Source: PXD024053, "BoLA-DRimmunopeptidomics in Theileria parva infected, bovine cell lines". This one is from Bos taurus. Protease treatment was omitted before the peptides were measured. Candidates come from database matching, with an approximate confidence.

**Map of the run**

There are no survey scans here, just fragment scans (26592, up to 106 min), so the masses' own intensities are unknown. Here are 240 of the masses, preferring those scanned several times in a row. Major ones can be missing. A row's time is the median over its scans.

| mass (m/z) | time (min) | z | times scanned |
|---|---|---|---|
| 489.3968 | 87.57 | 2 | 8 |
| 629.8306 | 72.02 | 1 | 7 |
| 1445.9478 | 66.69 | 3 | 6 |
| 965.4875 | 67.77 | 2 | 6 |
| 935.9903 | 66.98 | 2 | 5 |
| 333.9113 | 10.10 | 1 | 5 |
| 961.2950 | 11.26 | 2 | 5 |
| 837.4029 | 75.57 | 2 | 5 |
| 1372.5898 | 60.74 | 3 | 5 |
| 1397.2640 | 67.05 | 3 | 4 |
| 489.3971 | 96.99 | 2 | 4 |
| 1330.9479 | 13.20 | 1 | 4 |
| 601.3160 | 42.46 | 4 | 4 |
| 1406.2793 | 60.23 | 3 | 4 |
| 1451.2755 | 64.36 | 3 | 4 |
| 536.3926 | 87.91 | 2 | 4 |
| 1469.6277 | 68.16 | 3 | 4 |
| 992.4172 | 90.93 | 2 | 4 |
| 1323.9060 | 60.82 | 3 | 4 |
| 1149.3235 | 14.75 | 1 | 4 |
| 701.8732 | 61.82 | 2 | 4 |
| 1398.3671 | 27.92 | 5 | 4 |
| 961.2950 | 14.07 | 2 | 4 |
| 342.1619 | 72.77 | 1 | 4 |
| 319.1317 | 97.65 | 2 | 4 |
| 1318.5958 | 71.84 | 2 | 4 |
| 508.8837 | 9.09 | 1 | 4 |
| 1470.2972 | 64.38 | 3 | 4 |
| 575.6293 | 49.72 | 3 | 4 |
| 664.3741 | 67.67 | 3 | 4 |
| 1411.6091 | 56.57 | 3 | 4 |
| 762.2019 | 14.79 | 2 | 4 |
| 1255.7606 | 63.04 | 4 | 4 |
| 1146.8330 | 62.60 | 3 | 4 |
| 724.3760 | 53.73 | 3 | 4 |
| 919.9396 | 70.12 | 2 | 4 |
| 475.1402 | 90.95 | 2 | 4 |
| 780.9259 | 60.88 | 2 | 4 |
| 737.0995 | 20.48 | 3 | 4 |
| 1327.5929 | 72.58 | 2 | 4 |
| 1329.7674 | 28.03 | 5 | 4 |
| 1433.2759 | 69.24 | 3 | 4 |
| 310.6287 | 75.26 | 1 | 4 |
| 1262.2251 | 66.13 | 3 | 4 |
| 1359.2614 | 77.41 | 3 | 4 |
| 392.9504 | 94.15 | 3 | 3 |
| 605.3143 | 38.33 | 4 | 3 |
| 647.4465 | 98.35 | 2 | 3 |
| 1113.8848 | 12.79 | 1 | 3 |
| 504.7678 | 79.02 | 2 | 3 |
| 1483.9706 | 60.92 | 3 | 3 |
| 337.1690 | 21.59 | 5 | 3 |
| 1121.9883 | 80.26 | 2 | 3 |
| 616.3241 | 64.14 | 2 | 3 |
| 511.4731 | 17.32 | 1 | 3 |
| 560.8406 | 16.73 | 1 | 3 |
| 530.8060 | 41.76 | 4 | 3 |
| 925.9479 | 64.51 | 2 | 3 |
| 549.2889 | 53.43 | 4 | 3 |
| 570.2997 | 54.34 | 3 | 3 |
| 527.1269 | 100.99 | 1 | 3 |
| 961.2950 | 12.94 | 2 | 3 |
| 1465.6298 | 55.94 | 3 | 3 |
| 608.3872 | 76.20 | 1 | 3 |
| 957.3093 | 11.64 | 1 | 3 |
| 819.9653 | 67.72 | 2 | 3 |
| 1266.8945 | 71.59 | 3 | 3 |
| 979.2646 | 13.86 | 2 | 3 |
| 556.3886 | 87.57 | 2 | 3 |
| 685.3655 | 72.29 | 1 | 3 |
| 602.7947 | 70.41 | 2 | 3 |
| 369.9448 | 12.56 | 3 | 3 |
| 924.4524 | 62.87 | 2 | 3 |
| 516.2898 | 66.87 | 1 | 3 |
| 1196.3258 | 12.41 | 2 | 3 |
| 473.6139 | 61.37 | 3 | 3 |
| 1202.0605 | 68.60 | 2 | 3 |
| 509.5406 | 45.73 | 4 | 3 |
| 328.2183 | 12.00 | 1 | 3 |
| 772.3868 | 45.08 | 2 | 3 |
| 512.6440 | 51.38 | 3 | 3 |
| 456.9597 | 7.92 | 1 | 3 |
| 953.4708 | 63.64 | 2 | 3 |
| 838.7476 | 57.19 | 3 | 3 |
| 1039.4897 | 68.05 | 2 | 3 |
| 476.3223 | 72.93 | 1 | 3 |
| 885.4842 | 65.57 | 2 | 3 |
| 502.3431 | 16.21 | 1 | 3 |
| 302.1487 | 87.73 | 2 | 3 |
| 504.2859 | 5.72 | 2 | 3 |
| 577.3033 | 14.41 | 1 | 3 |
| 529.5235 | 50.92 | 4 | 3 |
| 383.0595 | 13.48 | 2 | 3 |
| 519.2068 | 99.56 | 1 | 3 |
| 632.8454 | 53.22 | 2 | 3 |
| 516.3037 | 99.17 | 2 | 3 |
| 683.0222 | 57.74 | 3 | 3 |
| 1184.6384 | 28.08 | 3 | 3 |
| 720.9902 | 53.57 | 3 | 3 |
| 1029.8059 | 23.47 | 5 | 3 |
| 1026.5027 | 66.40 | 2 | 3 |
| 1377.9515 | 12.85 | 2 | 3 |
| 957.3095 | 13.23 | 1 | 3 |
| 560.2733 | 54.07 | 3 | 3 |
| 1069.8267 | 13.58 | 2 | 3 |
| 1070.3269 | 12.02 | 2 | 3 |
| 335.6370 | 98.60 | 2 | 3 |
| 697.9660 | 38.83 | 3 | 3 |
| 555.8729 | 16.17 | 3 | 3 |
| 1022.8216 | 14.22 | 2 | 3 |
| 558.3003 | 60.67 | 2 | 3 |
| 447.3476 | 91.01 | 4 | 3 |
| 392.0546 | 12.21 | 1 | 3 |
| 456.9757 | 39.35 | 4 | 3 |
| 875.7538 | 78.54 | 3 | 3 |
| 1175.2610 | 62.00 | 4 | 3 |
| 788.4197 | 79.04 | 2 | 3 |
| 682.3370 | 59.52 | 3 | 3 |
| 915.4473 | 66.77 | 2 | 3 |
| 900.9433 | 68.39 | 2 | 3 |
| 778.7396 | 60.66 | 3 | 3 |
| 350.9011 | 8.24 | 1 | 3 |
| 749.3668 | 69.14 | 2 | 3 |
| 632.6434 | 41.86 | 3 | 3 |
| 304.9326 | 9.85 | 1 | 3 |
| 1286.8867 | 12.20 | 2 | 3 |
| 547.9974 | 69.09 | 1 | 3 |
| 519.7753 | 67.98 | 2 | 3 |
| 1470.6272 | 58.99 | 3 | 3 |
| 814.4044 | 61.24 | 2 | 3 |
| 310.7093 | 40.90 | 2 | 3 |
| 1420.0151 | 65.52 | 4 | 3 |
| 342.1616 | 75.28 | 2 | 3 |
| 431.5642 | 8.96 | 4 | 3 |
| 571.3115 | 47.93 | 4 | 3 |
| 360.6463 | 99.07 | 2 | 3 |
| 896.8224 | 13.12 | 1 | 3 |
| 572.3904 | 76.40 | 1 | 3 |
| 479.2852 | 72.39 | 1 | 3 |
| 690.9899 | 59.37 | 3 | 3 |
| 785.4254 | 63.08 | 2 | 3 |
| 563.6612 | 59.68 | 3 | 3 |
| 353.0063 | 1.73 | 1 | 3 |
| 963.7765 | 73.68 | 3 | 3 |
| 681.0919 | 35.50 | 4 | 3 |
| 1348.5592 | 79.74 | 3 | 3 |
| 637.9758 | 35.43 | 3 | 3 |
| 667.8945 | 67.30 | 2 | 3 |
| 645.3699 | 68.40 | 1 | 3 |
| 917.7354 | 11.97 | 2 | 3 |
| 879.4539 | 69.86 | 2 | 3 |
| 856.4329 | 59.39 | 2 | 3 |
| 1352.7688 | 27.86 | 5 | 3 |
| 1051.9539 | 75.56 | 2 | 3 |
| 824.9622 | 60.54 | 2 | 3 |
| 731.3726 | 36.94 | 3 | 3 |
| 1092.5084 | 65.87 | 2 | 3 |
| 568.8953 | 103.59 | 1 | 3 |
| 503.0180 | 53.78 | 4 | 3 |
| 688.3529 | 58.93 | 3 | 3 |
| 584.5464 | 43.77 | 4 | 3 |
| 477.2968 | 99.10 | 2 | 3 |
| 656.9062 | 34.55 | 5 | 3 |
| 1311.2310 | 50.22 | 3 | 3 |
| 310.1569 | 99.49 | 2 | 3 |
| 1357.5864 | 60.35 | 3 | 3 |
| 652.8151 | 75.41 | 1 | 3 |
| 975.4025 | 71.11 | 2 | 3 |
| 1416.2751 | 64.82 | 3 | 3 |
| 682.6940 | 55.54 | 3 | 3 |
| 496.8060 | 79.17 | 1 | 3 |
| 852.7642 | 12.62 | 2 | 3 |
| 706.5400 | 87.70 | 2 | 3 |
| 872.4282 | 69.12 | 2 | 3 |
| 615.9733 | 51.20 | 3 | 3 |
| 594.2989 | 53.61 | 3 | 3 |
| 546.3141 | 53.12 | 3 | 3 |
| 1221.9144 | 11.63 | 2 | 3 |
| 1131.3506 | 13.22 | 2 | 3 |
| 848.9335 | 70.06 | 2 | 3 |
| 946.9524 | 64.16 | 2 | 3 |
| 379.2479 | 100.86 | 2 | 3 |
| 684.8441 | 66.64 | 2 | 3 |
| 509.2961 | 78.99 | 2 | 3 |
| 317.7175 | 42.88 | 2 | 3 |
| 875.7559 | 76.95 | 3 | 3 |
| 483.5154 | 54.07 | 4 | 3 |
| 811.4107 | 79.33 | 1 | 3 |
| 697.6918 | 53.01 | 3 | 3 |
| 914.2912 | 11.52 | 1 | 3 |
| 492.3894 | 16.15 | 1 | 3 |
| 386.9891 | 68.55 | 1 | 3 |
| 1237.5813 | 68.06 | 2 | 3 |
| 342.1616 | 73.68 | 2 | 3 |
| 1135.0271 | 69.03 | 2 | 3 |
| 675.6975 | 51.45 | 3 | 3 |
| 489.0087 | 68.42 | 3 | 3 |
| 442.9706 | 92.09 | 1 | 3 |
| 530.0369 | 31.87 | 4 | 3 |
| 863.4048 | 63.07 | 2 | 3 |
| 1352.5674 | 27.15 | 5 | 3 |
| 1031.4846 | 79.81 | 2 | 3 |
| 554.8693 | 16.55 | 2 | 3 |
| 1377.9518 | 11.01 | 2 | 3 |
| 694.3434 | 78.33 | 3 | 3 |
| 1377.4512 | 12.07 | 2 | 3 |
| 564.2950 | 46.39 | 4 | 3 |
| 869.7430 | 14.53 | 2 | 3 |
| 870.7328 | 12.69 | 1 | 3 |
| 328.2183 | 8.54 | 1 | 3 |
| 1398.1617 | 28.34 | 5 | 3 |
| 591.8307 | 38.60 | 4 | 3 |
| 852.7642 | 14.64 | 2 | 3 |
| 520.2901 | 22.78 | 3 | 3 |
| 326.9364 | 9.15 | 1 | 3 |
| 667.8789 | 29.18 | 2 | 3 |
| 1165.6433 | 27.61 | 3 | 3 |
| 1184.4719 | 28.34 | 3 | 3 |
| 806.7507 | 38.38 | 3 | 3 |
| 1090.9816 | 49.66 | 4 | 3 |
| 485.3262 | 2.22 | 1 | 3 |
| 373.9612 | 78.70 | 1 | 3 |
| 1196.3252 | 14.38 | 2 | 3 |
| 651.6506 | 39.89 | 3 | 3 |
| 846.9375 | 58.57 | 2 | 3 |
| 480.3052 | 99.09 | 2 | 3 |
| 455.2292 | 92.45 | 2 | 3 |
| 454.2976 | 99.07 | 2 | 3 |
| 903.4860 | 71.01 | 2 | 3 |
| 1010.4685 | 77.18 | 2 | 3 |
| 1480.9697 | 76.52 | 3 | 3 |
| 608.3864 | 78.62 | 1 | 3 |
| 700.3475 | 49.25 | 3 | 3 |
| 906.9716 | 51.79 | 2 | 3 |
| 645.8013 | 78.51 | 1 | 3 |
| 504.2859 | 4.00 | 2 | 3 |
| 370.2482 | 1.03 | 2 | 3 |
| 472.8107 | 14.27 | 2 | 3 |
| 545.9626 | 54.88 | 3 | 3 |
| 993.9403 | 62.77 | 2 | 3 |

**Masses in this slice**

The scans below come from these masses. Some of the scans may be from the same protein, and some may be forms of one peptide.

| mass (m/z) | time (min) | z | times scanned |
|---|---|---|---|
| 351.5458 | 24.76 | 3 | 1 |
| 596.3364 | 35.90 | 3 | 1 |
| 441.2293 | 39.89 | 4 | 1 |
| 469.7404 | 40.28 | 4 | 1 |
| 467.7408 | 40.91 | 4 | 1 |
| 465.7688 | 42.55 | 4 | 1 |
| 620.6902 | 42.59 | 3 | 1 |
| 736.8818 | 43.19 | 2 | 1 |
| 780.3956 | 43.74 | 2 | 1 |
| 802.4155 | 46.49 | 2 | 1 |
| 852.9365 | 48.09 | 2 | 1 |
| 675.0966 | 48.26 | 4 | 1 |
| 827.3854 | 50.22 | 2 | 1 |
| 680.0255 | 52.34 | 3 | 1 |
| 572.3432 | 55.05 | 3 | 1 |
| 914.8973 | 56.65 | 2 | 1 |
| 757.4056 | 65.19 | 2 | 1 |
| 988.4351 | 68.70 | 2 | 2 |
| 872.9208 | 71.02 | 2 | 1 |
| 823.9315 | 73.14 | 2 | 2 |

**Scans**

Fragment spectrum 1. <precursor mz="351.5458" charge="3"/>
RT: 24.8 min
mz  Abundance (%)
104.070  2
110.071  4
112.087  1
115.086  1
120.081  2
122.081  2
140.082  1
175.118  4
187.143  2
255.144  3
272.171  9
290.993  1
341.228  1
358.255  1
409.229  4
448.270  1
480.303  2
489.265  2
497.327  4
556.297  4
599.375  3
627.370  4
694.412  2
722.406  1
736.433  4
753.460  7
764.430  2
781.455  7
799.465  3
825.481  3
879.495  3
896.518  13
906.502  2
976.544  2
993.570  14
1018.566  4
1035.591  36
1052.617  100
Proposed peptides:
1. RALRFHPR - 0.99
Source protein: UTP6 small subunit processome component (UTP6, A0ABI0P218)
Explained peaks: {"110.071": "imm(H)", "112.087": "imm(R-NH3)", "120.081": "imm(F)", "175.118": "y1", "255.144": "y2-NH3", "272.171": "y2", "341.228": "b3", "409.229": "y3", "480.303": "b4-NH3", "497.327": "b4", "556.297": "y4", "627.370": "b5-NH3", "753.460": "a6", "764.430": "b6-NH3", "781.455": "b6", "825.481": "y6", "879.495": "y7-NH3", "896.518": "y7", "1052.617": "prec"}

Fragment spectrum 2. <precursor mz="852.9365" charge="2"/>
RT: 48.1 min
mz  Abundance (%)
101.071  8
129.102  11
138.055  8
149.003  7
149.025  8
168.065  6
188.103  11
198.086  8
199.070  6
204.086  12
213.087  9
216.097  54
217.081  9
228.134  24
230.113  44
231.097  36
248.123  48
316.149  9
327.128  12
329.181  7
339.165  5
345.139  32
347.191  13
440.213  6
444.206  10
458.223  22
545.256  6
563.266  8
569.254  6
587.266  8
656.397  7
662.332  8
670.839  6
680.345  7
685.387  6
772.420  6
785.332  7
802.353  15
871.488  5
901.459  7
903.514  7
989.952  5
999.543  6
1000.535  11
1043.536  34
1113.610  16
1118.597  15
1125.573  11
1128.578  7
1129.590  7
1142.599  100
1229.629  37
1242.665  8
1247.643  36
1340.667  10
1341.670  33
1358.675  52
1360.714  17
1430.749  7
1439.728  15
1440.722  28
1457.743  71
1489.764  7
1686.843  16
Proposed peptides:
1. NTEIENTKLVSEVQT - 0.99
Source protein: Tax1-binding protein 1 homolog (TAX1BP1, Q2KJE0)
Explained peaks: {"101.071": "imm(Q)", "188.103": "a2", "198.086": "b2-H2O", "199.070": "b2-NH3", "216.097": "b2", "217.081": "int SE", "228.134": "int VQ", "230.113": "y2-H2O", "231.097": "y2-NH3", "248.123": "y2", "316.149": "int VSE", "327.128": "b3-H2O", "329.181": "y3-H2O", "345.139": "b3", "347.191": "y3", "440.213": "b4-H2O", "444.206": "int SEVQ", "458.223": "b4", "545.256": "y5-H2O", "563.266": "y5", "569.254": "b5-H2O", "587.266": "b5", "662.332": "y6", "670.839": "b12-H2O^2+", "785.332": "b7-NH3", "802.353": "b7", "903.514": "y8", "1043.536": "b9", "1118.597": "y10", "1125.573": "b10-NH3", "1142.599": "b10", "1229.629": "b11", "1247.643": "y11", "1340.667": "b12-H2O", "1358.675": "b12", "1360.714": "y12", "1439.728": "b13-H2O", "1440.722": "b13-NH3", "1457.743": "b13", "1489.764": "y13"}

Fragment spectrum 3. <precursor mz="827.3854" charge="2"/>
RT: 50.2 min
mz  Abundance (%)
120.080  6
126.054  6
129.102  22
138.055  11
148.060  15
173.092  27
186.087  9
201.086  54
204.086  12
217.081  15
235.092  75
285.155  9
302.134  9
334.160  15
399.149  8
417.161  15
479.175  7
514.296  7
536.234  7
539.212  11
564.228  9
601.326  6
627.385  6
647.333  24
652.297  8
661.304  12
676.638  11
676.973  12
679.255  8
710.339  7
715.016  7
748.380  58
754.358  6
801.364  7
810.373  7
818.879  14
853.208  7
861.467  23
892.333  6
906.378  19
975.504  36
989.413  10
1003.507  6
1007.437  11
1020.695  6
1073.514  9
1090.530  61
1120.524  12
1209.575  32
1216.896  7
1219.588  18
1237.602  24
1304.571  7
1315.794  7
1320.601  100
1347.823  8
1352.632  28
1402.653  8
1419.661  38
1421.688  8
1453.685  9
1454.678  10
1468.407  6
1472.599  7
Proposed peptides:
1. AETDFDNLTKGQVSE - 0.99
Source protein: Tax1-binding protein 1 homolog (TAX1BP1, Q2KJE0)
Explained peaks: {"120.080": "imm(F)", "148.060": "y1", "173.092": "a2", "186.087": "int GQ", "201.086": "b2", "217.081": "y2-H2O", "235.092": "y2", "285.155": "int GQV", "302.134": "b3", "334.160": "y3", "399.149": "b4-H2O", "417.161": "b4", "479.175": "int TDFD", "536.234": "a5", "564.228": "b5", "647.333": "y6", "652.297": "b12-NH3^2+", "679.255": "b6", "710.339": "b13^2+", "748.380": "y7", "861.467": "y8", "906.378": "b8", "975.504": "y9", "989.413": "b9-H2O", "1007.437": "b9", "1073.514": "y10-NH3", "1090.530": "y10", "1219.588": "y11-H2O", "1237.602": "y11", "1320.601": "b12", "1352.632": "y12", "1402.653": "b13-NH3", "1419.661": "b13", "1453.685": "y13", "1454.678": "y13 M+1"}

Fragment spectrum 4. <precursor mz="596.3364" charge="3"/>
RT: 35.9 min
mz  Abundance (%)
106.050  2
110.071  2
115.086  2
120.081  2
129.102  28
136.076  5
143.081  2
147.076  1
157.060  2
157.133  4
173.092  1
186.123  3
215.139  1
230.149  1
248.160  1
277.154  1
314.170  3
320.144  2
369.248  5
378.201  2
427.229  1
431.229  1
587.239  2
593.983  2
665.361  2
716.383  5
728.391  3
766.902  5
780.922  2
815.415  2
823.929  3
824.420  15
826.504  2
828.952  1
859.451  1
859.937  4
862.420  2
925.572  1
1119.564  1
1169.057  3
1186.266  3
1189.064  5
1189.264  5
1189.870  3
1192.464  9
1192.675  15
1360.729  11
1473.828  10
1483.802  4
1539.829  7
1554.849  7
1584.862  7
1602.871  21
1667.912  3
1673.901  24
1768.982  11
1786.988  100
Proposed peptides:
1. LAELKLSAVNKDQEKT - 0.99
Source protein: Tax1-binding protein 1 homolog (TAX1BP1, Q2KJE0)
Explained peaks: {"157.133": "a2", "230.149": "y2-H2O", "248.160": "y2", "314.170": "b3", "826.504": "b8", "828.952": "y15-NH3^2+", "862.420": "y7", "925.572": "b9", "1119.564": "y10", "1360.729": "y12", "1473.828": "y13", "1539.829": "b14", "1584.862": "y14-H2O", "1602.871": "y14", "1667.912": "b15", "1673.901": "y15", "1786.988": "prec"}

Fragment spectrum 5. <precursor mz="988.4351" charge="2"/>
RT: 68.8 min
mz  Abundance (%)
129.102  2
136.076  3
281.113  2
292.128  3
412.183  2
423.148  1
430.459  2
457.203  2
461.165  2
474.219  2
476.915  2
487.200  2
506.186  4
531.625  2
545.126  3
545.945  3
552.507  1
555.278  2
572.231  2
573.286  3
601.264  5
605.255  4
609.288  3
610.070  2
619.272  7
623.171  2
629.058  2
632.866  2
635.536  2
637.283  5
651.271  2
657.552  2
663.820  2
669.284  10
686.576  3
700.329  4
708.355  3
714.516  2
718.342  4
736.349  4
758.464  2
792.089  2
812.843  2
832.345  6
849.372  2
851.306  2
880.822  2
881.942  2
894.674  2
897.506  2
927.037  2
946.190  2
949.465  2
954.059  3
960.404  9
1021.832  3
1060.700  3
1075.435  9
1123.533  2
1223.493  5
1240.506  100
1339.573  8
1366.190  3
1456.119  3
Proposed peptides:
1. YDGSTIVPGEQGAEYQDF - 0.90
Source protein: Coactosin-like protein (COTL1, Q2HJ57)
Explained peaks: {"136.076": "imm(Y)", "281.113": "y2", "292.128": "int YQ", "412.183": "int PGEQ", "423.148": "b4", "506.186": "b5-H2O", "572.231": "y4", "609.288": "a6", "619.272": "b6-H2O", "637.283": "b6", "708.355": "a7", "718.342": "b7-H2O", "736.349": "b7", "1223.493": "y11-NH3", "1240.506": "y11", "1339.573": "y12"}

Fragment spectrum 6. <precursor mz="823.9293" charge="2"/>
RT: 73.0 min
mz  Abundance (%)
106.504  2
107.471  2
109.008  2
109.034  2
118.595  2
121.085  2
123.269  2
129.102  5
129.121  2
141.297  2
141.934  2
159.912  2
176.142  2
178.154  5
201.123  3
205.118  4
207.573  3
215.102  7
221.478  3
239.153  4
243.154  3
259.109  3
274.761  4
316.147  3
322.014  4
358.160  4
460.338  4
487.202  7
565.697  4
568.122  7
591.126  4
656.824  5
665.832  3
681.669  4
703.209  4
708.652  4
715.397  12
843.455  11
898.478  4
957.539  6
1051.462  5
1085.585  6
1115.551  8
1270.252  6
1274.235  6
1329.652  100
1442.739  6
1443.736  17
Proposed peptides:
1. DVTSKALQLEEDIVS - 0.99
Source protein: Tax1-binding protein 1 homolog (TAX1BP1, Q2KJE0)
Explained peaks: {"201.123": "int VT", "205.118": "y2", "215.102": "b2", "316.147": "b3", "358.160": "int EDI", "487.202": "int LEED", "715.397": "b7", "843.455": "b8", "1085.585": "b10", "1329.652": "b12", "1442.739": "b13"}

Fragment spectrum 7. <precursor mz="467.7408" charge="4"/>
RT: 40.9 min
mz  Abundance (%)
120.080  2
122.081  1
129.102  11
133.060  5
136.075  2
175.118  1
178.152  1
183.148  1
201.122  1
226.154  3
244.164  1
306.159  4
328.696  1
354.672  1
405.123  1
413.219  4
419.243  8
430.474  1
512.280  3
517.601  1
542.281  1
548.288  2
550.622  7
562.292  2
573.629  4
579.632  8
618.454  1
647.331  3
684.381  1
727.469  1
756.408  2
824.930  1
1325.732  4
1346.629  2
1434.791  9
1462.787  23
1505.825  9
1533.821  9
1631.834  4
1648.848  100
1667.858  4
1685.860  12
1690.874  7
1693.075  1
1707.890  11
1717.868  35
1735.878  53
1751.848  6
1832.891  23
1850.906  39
Proposed peptides:
1. VERWLKELRDHADSN - 0.90
Source protein: Ras-related protein Rab-11B (RAB11B, Q3MHP2) (or a close relative)
Explained peaks: {"133.060": "y1", "201.122": "a2", "684.381": "b5", "824.930": "b13^2+", "1325.732": "b10", "1434.791": "a11", "1462.787": "b11", "1505.825": "a12", "1533.821": "b12", "1631.834": "b13-NH3", "1648.848": "b13", "1707.890": "a14", "1717.868": "b14-H2O", "1735.878": "b14", "1751.848": "y14-NH3"}

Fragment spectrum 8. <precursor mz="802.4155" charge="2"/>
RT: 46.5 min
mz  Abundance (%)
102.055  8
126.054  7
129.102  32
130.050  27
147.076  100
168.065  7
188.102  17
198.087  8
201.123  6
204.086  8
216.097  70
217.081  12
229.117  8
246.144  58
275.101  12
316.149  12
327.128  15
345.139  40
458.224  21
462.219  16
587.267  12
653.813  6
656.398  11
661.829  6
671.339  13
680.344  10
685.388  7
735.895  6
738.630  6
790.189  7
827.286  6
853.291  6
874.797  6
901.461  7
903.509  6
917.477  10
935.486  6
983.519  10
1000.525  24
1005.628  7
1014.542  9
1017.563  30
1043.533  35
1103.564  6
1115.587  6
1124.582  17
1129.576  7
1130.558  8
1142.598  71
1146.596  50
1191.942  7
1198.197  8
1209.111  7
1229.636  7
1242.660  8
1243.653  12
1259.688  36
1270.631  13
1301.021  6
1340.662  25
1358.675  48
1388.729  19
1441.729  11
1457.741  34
Against scan 2, the neutral mass is about 101.04 Da lighter. Shared peaks include that scan's b3, b4, b5, b9, b10, b11, b12 and b13. Moved by the same mass: that scan's y2 to 147.076 (y1 here), y3 to 246.144 (y2 here), y5 to 462.219 (y4 here), y10 to 1017.563 (y9 here), y11 to 1146.596 (y10 here).
Proposed peptides:
1. NTEIENTKLVSEVQ - 0.99
Source protein: Tax1-binding protein 1 homolog (TAX1BP1, Q2KJE0)
Explained peaks: {"102.055": "imm(E)", "130.050": "y1-NH3", "147.076": "y1", "188.102": "a2", "198.087": "b2-H2O", "216.097": "b2", "217.081": "int SE", "229.117": "y2-NH3", "246.144": "y2", "316.149": "int VSE", "327.128": "b3-H2O", "345.139": "b3", "458.224": "b4", "462.219": "y4", "587.267": "b5", "903.509": "y8", "1000.525": "y9-NH3", "1017.563": "y9", "1043.533": "b9", "1124.582": "b10-H2O", "1129.576": "y10-NH3", "1142.598": "b10", "1146.596": "y10", "1229.636": "b11", "1242.660": "y11-NH3", "1259.688": "y11", "1340.662": "b12-H2O", "1358.675": "b12", "1388.729": "y12", "1457.741": "b13"}

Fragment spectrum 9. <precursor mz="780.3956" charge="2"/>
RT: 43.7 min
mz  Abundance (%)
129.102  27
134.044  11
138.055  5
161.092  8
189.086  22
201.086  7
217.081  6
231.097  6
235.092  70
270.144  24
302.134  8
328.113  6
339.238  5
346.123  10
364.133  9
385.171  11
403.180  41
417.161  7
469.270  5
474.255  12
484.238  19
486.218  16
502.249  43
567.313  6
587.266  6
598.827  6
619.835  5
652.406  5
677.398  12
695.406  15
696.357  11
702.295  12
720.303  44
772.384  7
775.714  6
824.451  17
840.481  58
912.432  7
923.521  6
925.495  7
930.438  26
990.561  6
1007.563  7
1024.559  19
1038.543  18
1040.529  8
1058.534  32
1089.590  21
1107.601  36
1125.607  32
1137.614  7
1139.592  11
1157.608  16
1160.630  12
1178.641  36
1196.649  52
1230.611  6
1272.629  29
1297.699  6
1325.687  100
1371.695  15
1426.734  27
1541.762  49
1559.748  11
Proposed peptides:
1. STVDVKPLPSTAETD - 0.99
Source protein: Tax1-binding protein 1 homolog (TAX1BP1, Q2KJE0)
Explained peaks: {"134.044": "y1", "161.092": "a2", "189.086": "b2", "201.086": "int AE", "217.081": "y2-H2O", "231.097": "int ET", "235.092": "y2", "270.144": "b3-H2O", "302.134": "int TAE", "339.238": "int KPL", "346.123": "y3-H2O", "364.133": "y3", "385.171": "b4-H2O", "403.180": "b4", "417.161": "y4-H2O", "469.270": "b9^2+", "474.255": "a5", "484.238": "b5-H2O", "486.218": "int PSTAE", "502.249": "b5", "567.313": "int PLPSTA", "587.266": "int PSTAET", "598.827": "b12^2+", "702.295": "y7-H2O", "720.303": "y7", "840.481": "b8", "912.432": "y9-H2O", "930.438": "y9", "1024.559": "b10", "1040.529": "y10-H2O", "1058.534": "y10", "1107.601": "b11-H2O", "1125.607": "b11", "1139.592": "y11-H2O", "1157.608": "y11", "1178.641": "b12-H2O", "1196.649": "b12", "1272.629": "y12", "1297.699": "a13", "1325.687": "b13", "1371.695": "y13", "1426.734": "b14"}

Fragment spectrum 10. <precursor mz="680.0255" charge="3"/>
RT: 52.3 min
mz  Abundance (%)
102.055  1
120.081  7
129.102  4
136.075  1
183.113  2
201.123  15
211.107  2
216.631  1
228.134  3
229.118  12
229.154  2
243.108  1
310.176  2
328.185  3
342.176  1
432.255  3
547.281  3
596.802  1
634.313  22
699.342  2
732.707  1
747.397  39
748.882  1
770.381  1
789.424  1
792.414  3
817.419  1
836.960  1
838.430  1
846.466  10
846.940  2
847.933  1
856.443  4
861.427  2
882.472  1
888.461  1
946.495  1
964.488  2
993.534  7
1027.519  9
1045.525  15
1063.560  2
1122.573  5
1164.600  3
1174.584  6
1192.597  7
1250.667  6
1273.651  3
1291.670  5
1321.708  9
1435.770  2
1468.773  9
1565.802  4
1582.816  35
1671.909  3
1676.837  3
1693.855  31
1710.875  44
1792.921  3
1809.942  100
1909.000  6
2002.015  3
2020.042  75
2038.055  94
Proposed peptides:
1. EVVQNFAKEFVISDRKE - 0.99
Source protein: Coactosin-like protein (COTL1, Q2HJ57)
Explained peaks: {"102.055": "a1", "120.081": "imm(F)", "201.123": "a2", "211.107": "b2-H2O", "216.631": "y3^2+", "228.134": "int VQ", "229.118": "b2", "243.108": "int QN", "310.176": "b3-H2O", "328.185": "b3", "342.176": "int VQN", "432.255": "y3", "547.281": "y4", "596.802": "b10^2+", "634.313": "y5", "699.342": "b6-H2O", "747.397": "y6", "770.381": "b7-H2O", "846.466": "y7", "846.940": "y14-H2O^2+", "946.495": "y16-NH3^2+", "993.534": "y8", "1027.519": "b9-H2O", "1045.525": "b9", "1122.573": "y9", "1164.600": "a10", "1174.584": "b10-H2O", "1192.597": "b10", "1250.667": "y10", "1273.651": "b11-H2O", "1291.670": "b11", "1321.708": "y11", "1468.773": "y12", "1565.802": "y13-NH3", "1582.816": "y13", "1693.855": "y14-NH3", "1710.875": "y14", "1792.921": "y15-NH3", "1809.942": "y15", "1909.000": "y16", "2038.055": "prec"}

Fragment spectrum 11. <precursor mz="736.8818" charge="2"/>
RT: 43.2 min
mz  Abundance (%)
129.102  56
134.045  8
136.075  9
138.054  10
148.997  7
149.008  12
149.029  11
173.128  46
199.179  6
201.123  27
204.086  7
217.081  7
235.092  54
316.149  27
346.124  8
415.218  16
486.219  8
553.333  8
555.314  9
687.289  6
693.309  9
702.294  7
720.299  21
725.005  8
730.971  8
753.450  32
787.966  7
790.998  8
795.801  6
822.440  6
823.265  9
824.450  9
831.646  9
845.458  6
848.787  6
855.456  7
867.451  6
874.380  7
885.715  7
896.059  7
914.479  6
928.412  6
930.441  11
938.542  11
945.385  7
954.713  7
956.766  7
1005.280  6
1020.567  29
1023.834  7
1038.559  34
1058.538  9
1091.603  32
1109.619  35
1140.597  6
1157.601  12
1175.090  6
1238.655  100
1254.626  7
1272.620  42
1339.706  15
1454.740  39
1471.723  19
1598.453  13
Against scan 9, the neutral mass is about 87.03 Da lighter. The peaks in common include that scan's y1, y2, y7, y9, y10, y11 and y12. Shifted by that mass, divided by the ion's charge: scan 9's b4 to 316.149 (b3 here), b5 to 415.218 (b4 here), b8 to 753.450 (b7 here), b12 to 1109.619 (b11 here), b12^2+ to 555.314 (b11^2+ here).
Proposed peptides:
1. TVDVKPLPSTAETD - 0.99
Source protein: Tax1-binding protein 1 homolog (TAX1BP1, Q2KJE0)
Explained peaks: {"134.045": "y1", "173.128": "a2", "201.123": "b2", "217.081": "y2-H2O", "235.092": "y2", "316.149": "b3", "346.124": "y3-H2O", "415.218": "b4", "486.219": "int PSTAE", "555.314": "b11^2+", "702.294": "y7-H2O", "720.299": "y7", "753.450": "b7", "930.441": "y9", "1020.567": "b10-H2O", "1058.538": "y10", "1091.603": "b11-H2O", "1109.619": "b11", "1157.601": "y11", "1238.655": "b12", "1254.626": "y12-H2O", "1272.620": "y12", "1339.706": "b13"}

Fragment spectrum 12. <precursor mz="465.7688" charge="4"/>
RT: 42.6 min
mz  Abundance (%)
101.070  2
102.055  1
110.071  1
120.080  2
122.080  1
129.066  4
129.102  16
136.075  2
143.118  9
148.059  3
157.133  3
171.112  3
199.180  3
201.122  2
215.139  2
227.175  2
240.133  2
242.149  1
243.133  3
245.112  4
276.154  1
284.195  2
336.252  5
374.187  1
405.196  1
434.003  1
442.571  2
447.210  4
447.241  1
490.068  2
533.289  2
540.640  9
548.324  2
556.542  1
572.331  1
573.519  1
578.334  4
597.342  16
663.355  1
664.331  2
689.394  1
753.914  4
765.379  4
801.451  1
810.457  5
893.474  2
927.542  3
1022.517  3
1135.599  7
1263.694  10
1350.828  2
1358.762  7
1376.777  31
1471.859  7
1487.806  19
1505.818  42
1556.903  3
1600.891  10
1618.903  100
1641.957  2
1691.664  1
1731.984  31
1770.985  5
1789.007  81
Proposed peptides:
1. AGLLELKIEKTMKEKE - 0.99
Source protein: Tax1-binding protein 1 homolog (TAX1BP1, Q2KJE0)
Explained peaks: {"101.070": "a2", "102.055": "imm(E)", "129.066": "b2", "143.118": "int GL-CO", "148.059": "y1", "171.112": "int GL", "199.180": "int LL-CO", "215.139": "int LE-CO", "227.175": "int LL", "242.149": "b3", "243.133": "int LE", "276.154": "y2", "284.195": "int GLL", "374.187": "y6-H2O^2+", "405.196": "y3", "447.241": "y7^2+", "533.289": "y4", "664.331": "y5", "765.379": "y6", "893.474": "y7", "1022.517": "y8", "1135.599": "y9", "1263.694": "y10", "1358.762": "y11-H2O", "1376.777": "y11", "1487.806": "y12-H2O", "1505.818": "y12", "1600.891": "y13-H2O", "1618.903": "y13", "1731.984": "y14", "1770.985": "y15-H2O", "1789.007": "y15"}

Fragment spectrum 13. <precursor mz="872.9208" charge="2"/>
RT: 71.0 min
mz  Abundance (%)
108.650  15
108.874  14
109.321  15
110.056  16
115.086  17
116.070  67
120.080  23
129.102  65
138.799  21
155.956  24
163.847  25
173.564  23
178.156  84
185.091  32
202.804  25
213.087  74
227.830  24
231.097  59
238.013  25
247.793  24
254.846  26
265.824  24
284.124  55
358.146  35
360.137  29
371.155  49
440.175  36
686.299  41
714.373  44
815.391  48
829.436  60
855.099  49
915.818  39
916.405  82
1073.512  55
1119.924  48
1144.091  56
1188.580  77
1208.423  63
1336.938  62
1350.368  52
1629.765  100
Proposed peptides:
1. DPASSVEMVKVLEEDP - 0.99
Source protein: Hyaluronan synthase 2 (HAS2, O97711)
Explained peaks: {"116.070": "y1", "185.091": "a2", "213.087": "b2", "231.097": "y2", "284.124": "b3", "360.137": "y3", "371.155": "b4", "440.175": "b5-H2O", "686.299": "b7", "815.391": "b15^2+", "829.436": "y7", "916.405": "b9", "1188.580": "y10", "1629.765": "b15"}

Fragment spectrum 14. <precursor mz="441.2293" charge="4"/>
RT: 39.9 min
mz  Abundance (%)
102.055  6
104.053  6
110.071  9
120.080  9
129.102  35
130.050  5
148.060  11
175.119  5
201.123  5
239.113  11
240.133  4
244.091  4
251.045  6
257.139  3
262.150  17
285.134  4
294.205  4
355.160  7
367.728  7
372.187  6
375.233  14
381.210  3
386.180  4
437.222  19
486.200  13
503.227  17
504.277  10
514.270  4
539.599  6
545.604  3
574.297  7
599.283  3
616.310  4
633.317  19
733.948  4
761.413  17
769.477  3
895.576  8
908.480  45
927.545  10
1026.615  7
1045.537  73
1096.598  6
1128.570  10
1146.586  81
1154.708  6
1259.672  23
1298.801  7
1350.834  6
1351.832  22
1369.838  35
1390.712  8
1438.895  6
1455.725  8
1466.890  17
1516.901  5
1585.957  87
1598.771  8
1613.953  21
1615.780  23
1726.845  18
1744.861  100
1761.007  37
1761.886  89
Proposed peptides:
1. KENMITHFKEEISR - 0.99
Source protein: Tax1-binding protein 1 homolog (TAX1BP1, Q2KJE0)
Explained peaks: {"102.055": "imm(E)", "104.053": "imm(M)", "110.071": "imm(H)", "120.080": "imm(F)", "175.119": "y1", "240.133": "b2-H2O", "262.150": "y2", "355.160": "b3-NH3", "372.187": "b3", "375.233": "y3", "381.210": "y6^2+", "386.180": "int THF", "486.200": "b4-NH3", "503.227": "b4", "504.277": "y4", "514.270": "y8-H2O^2+", "599.283": "b5-NH3", "616.310": "b5", "633.317": "y5", "761.413": "y6", "908.480": "y7", "1045.537": "y8", "1128.570": "y9-H2O", "1146.586": "y9", "1259.672": "y10", "1390.712": "y11", "1615.780": "y13-H2O", "1761.886": "prec"}

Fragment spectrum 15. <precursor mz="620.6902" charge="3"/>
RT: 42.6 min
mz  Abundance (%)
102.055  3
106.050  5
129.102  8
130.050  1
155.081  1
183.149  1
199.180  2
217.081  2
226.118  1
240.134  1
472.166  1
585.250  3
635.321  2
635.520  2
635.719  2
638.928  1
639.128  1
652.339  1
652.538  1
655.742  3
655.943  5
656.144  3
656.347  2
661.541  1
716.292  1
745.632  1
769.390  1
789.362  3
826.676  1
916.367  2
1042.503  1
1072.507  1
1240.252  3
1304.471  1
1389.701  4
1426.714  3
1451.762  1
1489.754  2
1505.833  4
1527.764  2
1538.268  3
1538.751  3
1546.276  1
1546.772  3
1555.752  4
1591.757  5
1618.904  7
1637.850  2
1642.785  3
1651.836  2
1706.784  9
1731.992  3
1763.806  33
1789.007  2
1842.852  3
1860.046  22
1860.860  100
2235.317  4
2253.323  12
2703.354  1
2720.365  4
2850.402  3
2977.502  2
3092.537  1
The same neutral mass as scan 12, in a different charge state and at about the same time. Recurring here: that scan's y12, y13, y14 and y15.
Proposed peptides:
1. AGLLELKIEKTMKEKE - 0.90
Source protein: Tax1-binding protein 1 homolog (TAX1BP1, Q2KJE0)
Explained peaks: {"102.055": "imm(E)", "130.050": "y1-H2O", "1505.833": "y12", "1618.904": "y13", "1731.992": "y14", "1789.007": "y15", "1860.046": "prec"}

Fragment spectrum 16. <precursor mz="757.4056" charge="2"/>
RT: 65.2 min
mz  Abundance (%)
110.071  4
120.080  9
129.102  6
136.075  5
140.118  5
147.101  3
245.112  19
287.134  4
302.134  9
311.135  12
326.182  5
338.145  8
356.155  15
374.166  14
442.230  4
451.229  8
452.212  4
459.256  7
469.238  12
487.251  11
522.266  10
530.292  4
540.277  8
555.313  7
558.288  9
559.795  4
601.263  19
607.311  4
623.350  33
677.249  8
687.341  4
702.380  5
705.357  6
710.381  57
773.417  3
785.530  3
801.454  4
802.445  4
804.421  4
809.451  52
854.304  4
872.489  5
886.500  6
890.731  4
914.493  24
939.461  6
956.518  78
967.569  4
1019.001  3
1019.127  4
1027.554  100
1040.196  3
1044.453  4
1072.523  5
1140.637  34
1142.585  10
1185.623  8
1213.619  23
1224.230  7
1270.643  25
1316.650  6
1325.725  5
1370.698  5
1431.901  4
Proposed peptides:
1. STGGALAFVSPSLAVH - 0.99
Source protein: GATA zinc finger domain containing 2A (GATAD2A, A0A3S5ZPD8)
Explained peaks: {"110.071": "imm(H)", "120.080": "imm(F)", "287.134": "int TGGA", "326.182": "y3", "356.155": "b5-H2O", "374.166": "b5", "459.256": "a6", "469.238": "b6-H2O", "487.251": "b6", "530.292": "a7", "540.277": "b7-H2O", "558.288": "b7", "623.350": "y6", "687.341": "b8-H2O", "705.357": "b8", "710.381": "y7", "804.421": "b9", "809.451": "y8", "956.518": "y9", "1027.554": "y10", "1140.637": "y11", "1325.725": "y14"}
Likely also present: TPMLMRALPMAGPE [z=2] - y2 245.112, y3 302.134, y6 601.263, b8 914.493, y10 1072.523, b10 1142.585, b11 1213.619, b12 1270.643, y12 1316.650

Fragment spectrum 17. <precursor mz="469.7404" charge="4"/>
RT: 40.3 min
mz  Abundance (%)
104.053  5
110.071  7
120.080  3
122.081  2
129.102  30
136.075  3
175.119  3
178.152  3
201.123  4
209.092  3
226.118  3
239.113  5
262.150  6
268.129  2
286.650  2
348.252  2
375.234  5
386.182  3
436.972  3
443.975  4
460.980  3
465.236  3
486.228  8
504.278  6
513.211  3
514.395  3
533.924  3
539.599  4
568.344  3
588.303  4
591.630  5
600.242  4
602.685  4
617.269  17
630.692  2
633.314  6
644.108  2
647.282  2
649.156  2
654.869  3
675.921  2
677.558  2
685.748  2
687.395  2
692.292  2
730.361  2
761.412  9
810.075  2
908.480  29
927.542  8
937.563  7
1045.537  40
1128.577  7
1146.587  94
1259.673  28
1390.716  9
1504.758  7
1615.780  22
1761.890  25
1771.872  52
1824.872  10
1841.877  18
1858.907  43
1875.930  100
Against scan 14, this peptide measures about 114.04 Da heavier. Shared peaks include that scan's y4, y5, y6, y7, y8, y9, y10 and y11. Moved by the same mass: scan 14's b3 to 486.228 (b4 here), b4 to 617.269 (b5 here), b5 to 730.361 (b6 here).
Proposed peptides:
1. NKENMITHFKEEISR - 0.99
Source protein: Tax1-binding protein 1 homolog (TAX1BP1, Q2KJE0)
Explained peaks: {"104.053": "imm(M)", "110.071": "imm(H)", "120.080": "imm(F)", "175.119": "y1", "201.123": "int IS", "226.118": "b2-NH3", "239.113": "int TH", "262.150": "y2", "375.234": "y3", "386.182": "int THF", "465.236": "prec-H2O^4+", "486.228": "b4", "504.278": "y4", "600.242": "b5-NH3", "617.269": "b5", "633.314": "y5", "730.361": "b6", "761.412": "y6", "908.480": "y7", "1045.537": "y8", "1128.577": "y9-H2O", "1146.587": "y9", "1259.673": "y10", "1390.716": "y11", "1504.758": "y12", "1615.780": "y13-H2O", "1761.890": "y14", "1875.930": "prec"}

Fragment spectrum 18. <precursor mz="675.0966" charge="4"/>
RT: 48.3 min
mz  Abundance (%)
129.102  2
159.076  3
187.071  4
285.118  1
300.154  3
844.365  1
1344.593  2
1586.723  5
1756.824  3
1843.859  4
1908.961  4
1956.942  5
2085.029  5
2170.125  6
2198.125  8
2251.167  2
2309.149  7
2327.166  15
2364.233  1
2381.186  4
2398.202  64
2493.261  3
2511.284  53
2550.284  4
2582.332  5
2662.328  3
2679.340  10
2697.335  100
Proposed peptides:
1. DALAELKLSAVNKDQEKTDTLEHE - 0.99
Source protein: Tax1-binding protein 1 homolog (TAX1BP1, Q2KJE0)
Explained peaks: {"159.076": "a2", "187.071": "b2", "285.118": "y2", "300.154": "b3", "844.365": "y7", "1344.593": "y11", "1586.723": "y13", "1756.824": "y15", "1843.859": "y16", "1956.942": "y17", "2085.029": "y18", "2198.125": "y19", "2309.149": "y20-H2O", "2327.166": "y20", "2381.186": "y21-NH3", "2398.202": "y21", "2493.261": "y22-H2O", "2511.284": "y22", "2550.284": "b23", "2582.332": "y23", "2697.335": "prec"}

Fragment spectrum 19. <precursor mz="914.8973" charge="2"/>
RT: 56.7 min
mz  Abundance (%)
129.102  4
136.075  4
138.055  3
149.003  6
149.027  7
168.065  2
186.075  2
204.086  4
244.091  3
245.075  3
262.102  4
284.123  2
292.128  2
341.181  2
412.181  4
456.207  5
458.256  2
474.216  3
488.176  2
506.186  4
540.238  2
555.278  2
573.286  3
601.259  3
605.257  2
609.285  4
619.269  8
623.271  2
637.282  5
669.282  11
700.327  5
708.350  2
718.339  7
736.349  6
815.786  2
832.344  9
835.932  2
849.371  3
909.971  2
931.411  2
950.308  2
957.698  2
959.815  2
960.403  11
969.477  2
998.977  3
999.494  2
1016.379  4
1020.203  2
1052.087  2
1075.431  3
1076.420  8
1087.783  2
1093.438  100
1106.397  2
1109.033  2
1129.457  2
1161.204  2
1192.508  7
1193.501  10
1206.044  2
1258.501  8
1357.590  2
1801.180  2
Compared with scan 5, the neutral mass is about 147.08 Da lighter. The peaks in common include scan 5's b6 and b7. Moved by the same mass: scan 5's y11 to 1093.438 (y10 here), y12 to 1192.508 (y11 here).
Proposed peptides:
1. YDGSTIVPGEQGAEYQD - 0.60
2. something else - 0.40
Source protein: Coactosin-like protein (COTL1, Q2HJ57), if the peptide is right
Explained peaks: {"136.075": "imm(Y)", "244.091": "y2-H2O", "245.075": "y2-NH3", "262.102": "y2", "284.123": "int PGE", "292.128": "int YQ", "412.181": "int PGEQ", "506.186": "b5-H2O", "540.238": "int PGEQGA", "609.285": "a6", "619.269": "b6-H2O", "637.282": "b6", "708.350": "a7", "718.339": "b7-H2O", "736.349": "b7", "1075.431": "y10-H2O", "1076.420": "y10-NH3", "1093.438": "y10", "1192.508": "y11"}

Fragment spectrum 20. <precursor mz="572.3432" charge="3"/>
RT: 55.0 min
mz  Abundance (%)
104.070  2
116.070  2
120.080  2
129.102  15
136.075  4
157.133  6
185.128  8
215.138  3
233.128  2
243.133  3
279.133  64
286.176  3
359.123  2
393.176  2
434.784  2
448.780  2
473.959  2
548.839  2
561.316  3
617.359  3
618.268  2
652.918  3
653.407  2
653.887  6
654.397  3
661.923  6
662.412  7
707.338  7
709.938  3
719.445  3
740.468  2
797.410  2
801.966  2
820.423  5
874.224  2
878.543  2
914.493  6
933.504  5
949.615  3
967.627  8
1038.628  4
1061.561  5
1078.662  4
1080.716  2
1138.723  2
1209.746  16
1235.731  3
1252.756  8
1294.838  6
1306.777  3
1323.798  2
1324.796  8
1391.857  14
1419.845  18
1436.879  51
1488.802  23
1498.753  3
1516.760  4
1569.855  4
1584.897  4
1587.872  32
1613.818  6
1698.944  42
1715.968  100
Proposed peptides:
1. IATLKVNKVIEINPY - 0.99
Source protein: Proteasome subunit beta type-8 (PSMB8, Q3T112)
Explained peaks: {"136.075": "imm(Y)", "157.133": "a2", "185.128": "b2", "279.133": "y2", "286.176": "b3", "393.176": "y3", "434.784": "b8^2+", "652.918": "b12-H2O^2+", "653.407": "b12-NH3^2+", "661.923": "b12^2+", "709.938": "b13-H2O^2+", "740.468": "b7", "949.615": "b9-H2O", "967.627": "b9", "1080.716": "b10", "1209.746": "b11", "1419.845": "b13-NH3", "1436.879": "b13", "1584.897": "y14-NH3"}
Likely also present: KVADKIQLISNMLDK [z=3] - y6 707.338, y7 820.423, y8 933.504, y9 1061.561, y13 1488.802, b14 1569.855, y14 1587.872

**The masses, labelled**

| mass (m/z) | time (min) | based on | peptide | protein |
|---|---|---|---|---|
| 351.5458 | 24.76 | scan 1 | RALRFHPR | UTP6 |
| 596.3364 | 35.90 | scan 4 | LAELKLSAVNKDQEKT | TAX1BP1 |
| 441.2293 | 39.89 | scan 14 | KENMITHFKEEISR | TAX1BP1 |
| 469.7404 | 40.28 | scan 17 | NKENMITHFKEEISR | TAX1BP1 |
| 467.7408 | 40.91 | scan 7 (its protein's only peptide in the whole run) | VERWLKELRDHADSN | RAB11B (or a close relative) (rests on one peptide) |
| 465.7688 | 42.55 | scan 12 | AGLLELKIEKTMKEKE | TAX1BP1 |
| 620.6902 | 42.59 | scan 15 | AGLLELKIEKTMKEKE | TAX1BP1 |
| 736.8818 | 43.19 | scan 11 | TVDVKPLPSTAETD | TAX1BP1 |
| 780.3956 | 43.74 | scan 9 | STVDVKPLPSTAETD | TAX1BP1 |
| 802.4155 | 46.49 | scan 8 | NTEIENTKLVSEVQ | TAX1BP1 |
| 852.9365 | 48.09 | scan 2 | NTEIENTKLVSEVQT | TAX1BP1 |
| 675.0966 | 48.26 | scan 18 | DALAELKLSAVNKDQEKTDTLEHE | TAX1BP1 |
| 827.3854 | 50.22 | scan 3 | AETDFDNLTKGQVSE | TAX1BP1 |
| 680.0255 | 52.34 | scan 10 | EVVQNFAKEFVISDRKE | COTL1 |
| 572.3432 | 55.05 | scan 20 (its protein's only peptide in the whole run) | IATLKVNKVIEINPY | PSMB8 (rests on one peptide) |
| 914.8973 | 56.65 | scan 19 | YDGSTIVPGEQGAEYQD (uncertain) | COTL1, if the peptide is right |
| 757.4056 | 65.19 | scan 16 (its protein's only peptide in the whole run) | STGGALAFVSPSLAVH | GATAD2A (rests on one peptide) |
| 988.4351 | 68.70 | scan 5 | YDGSTIVPGEQGAEYQDF | COTL1 |
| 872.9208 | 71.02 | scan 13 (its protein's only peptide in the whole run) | DPASSVEMVKVLEEDP | HAS2 (rests on one peptide) |
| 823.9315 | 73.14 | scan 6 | DVTSKALQLEEDIVS | TAX1BP1 |

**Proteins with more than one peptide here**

- Scans 2, 3, 4, 6, 8, 9, 11, 12, 14, 15, 17 and 18: 11 peptides of Tax1-binding protein 1 homolog (TAX1BP1, Q2KJE0). These scans cover residues 147-162, 226-240, 289-303, 310-324, 407-430 and 501-526 of its 817 residues.
- Scans 5 and 10: 2 peptides of Coactosin-like protein (COTL1, Q2HJ57). These scans cover residues 31-48 and 103-119 of its 142 residues. Scan 19 may belong here too.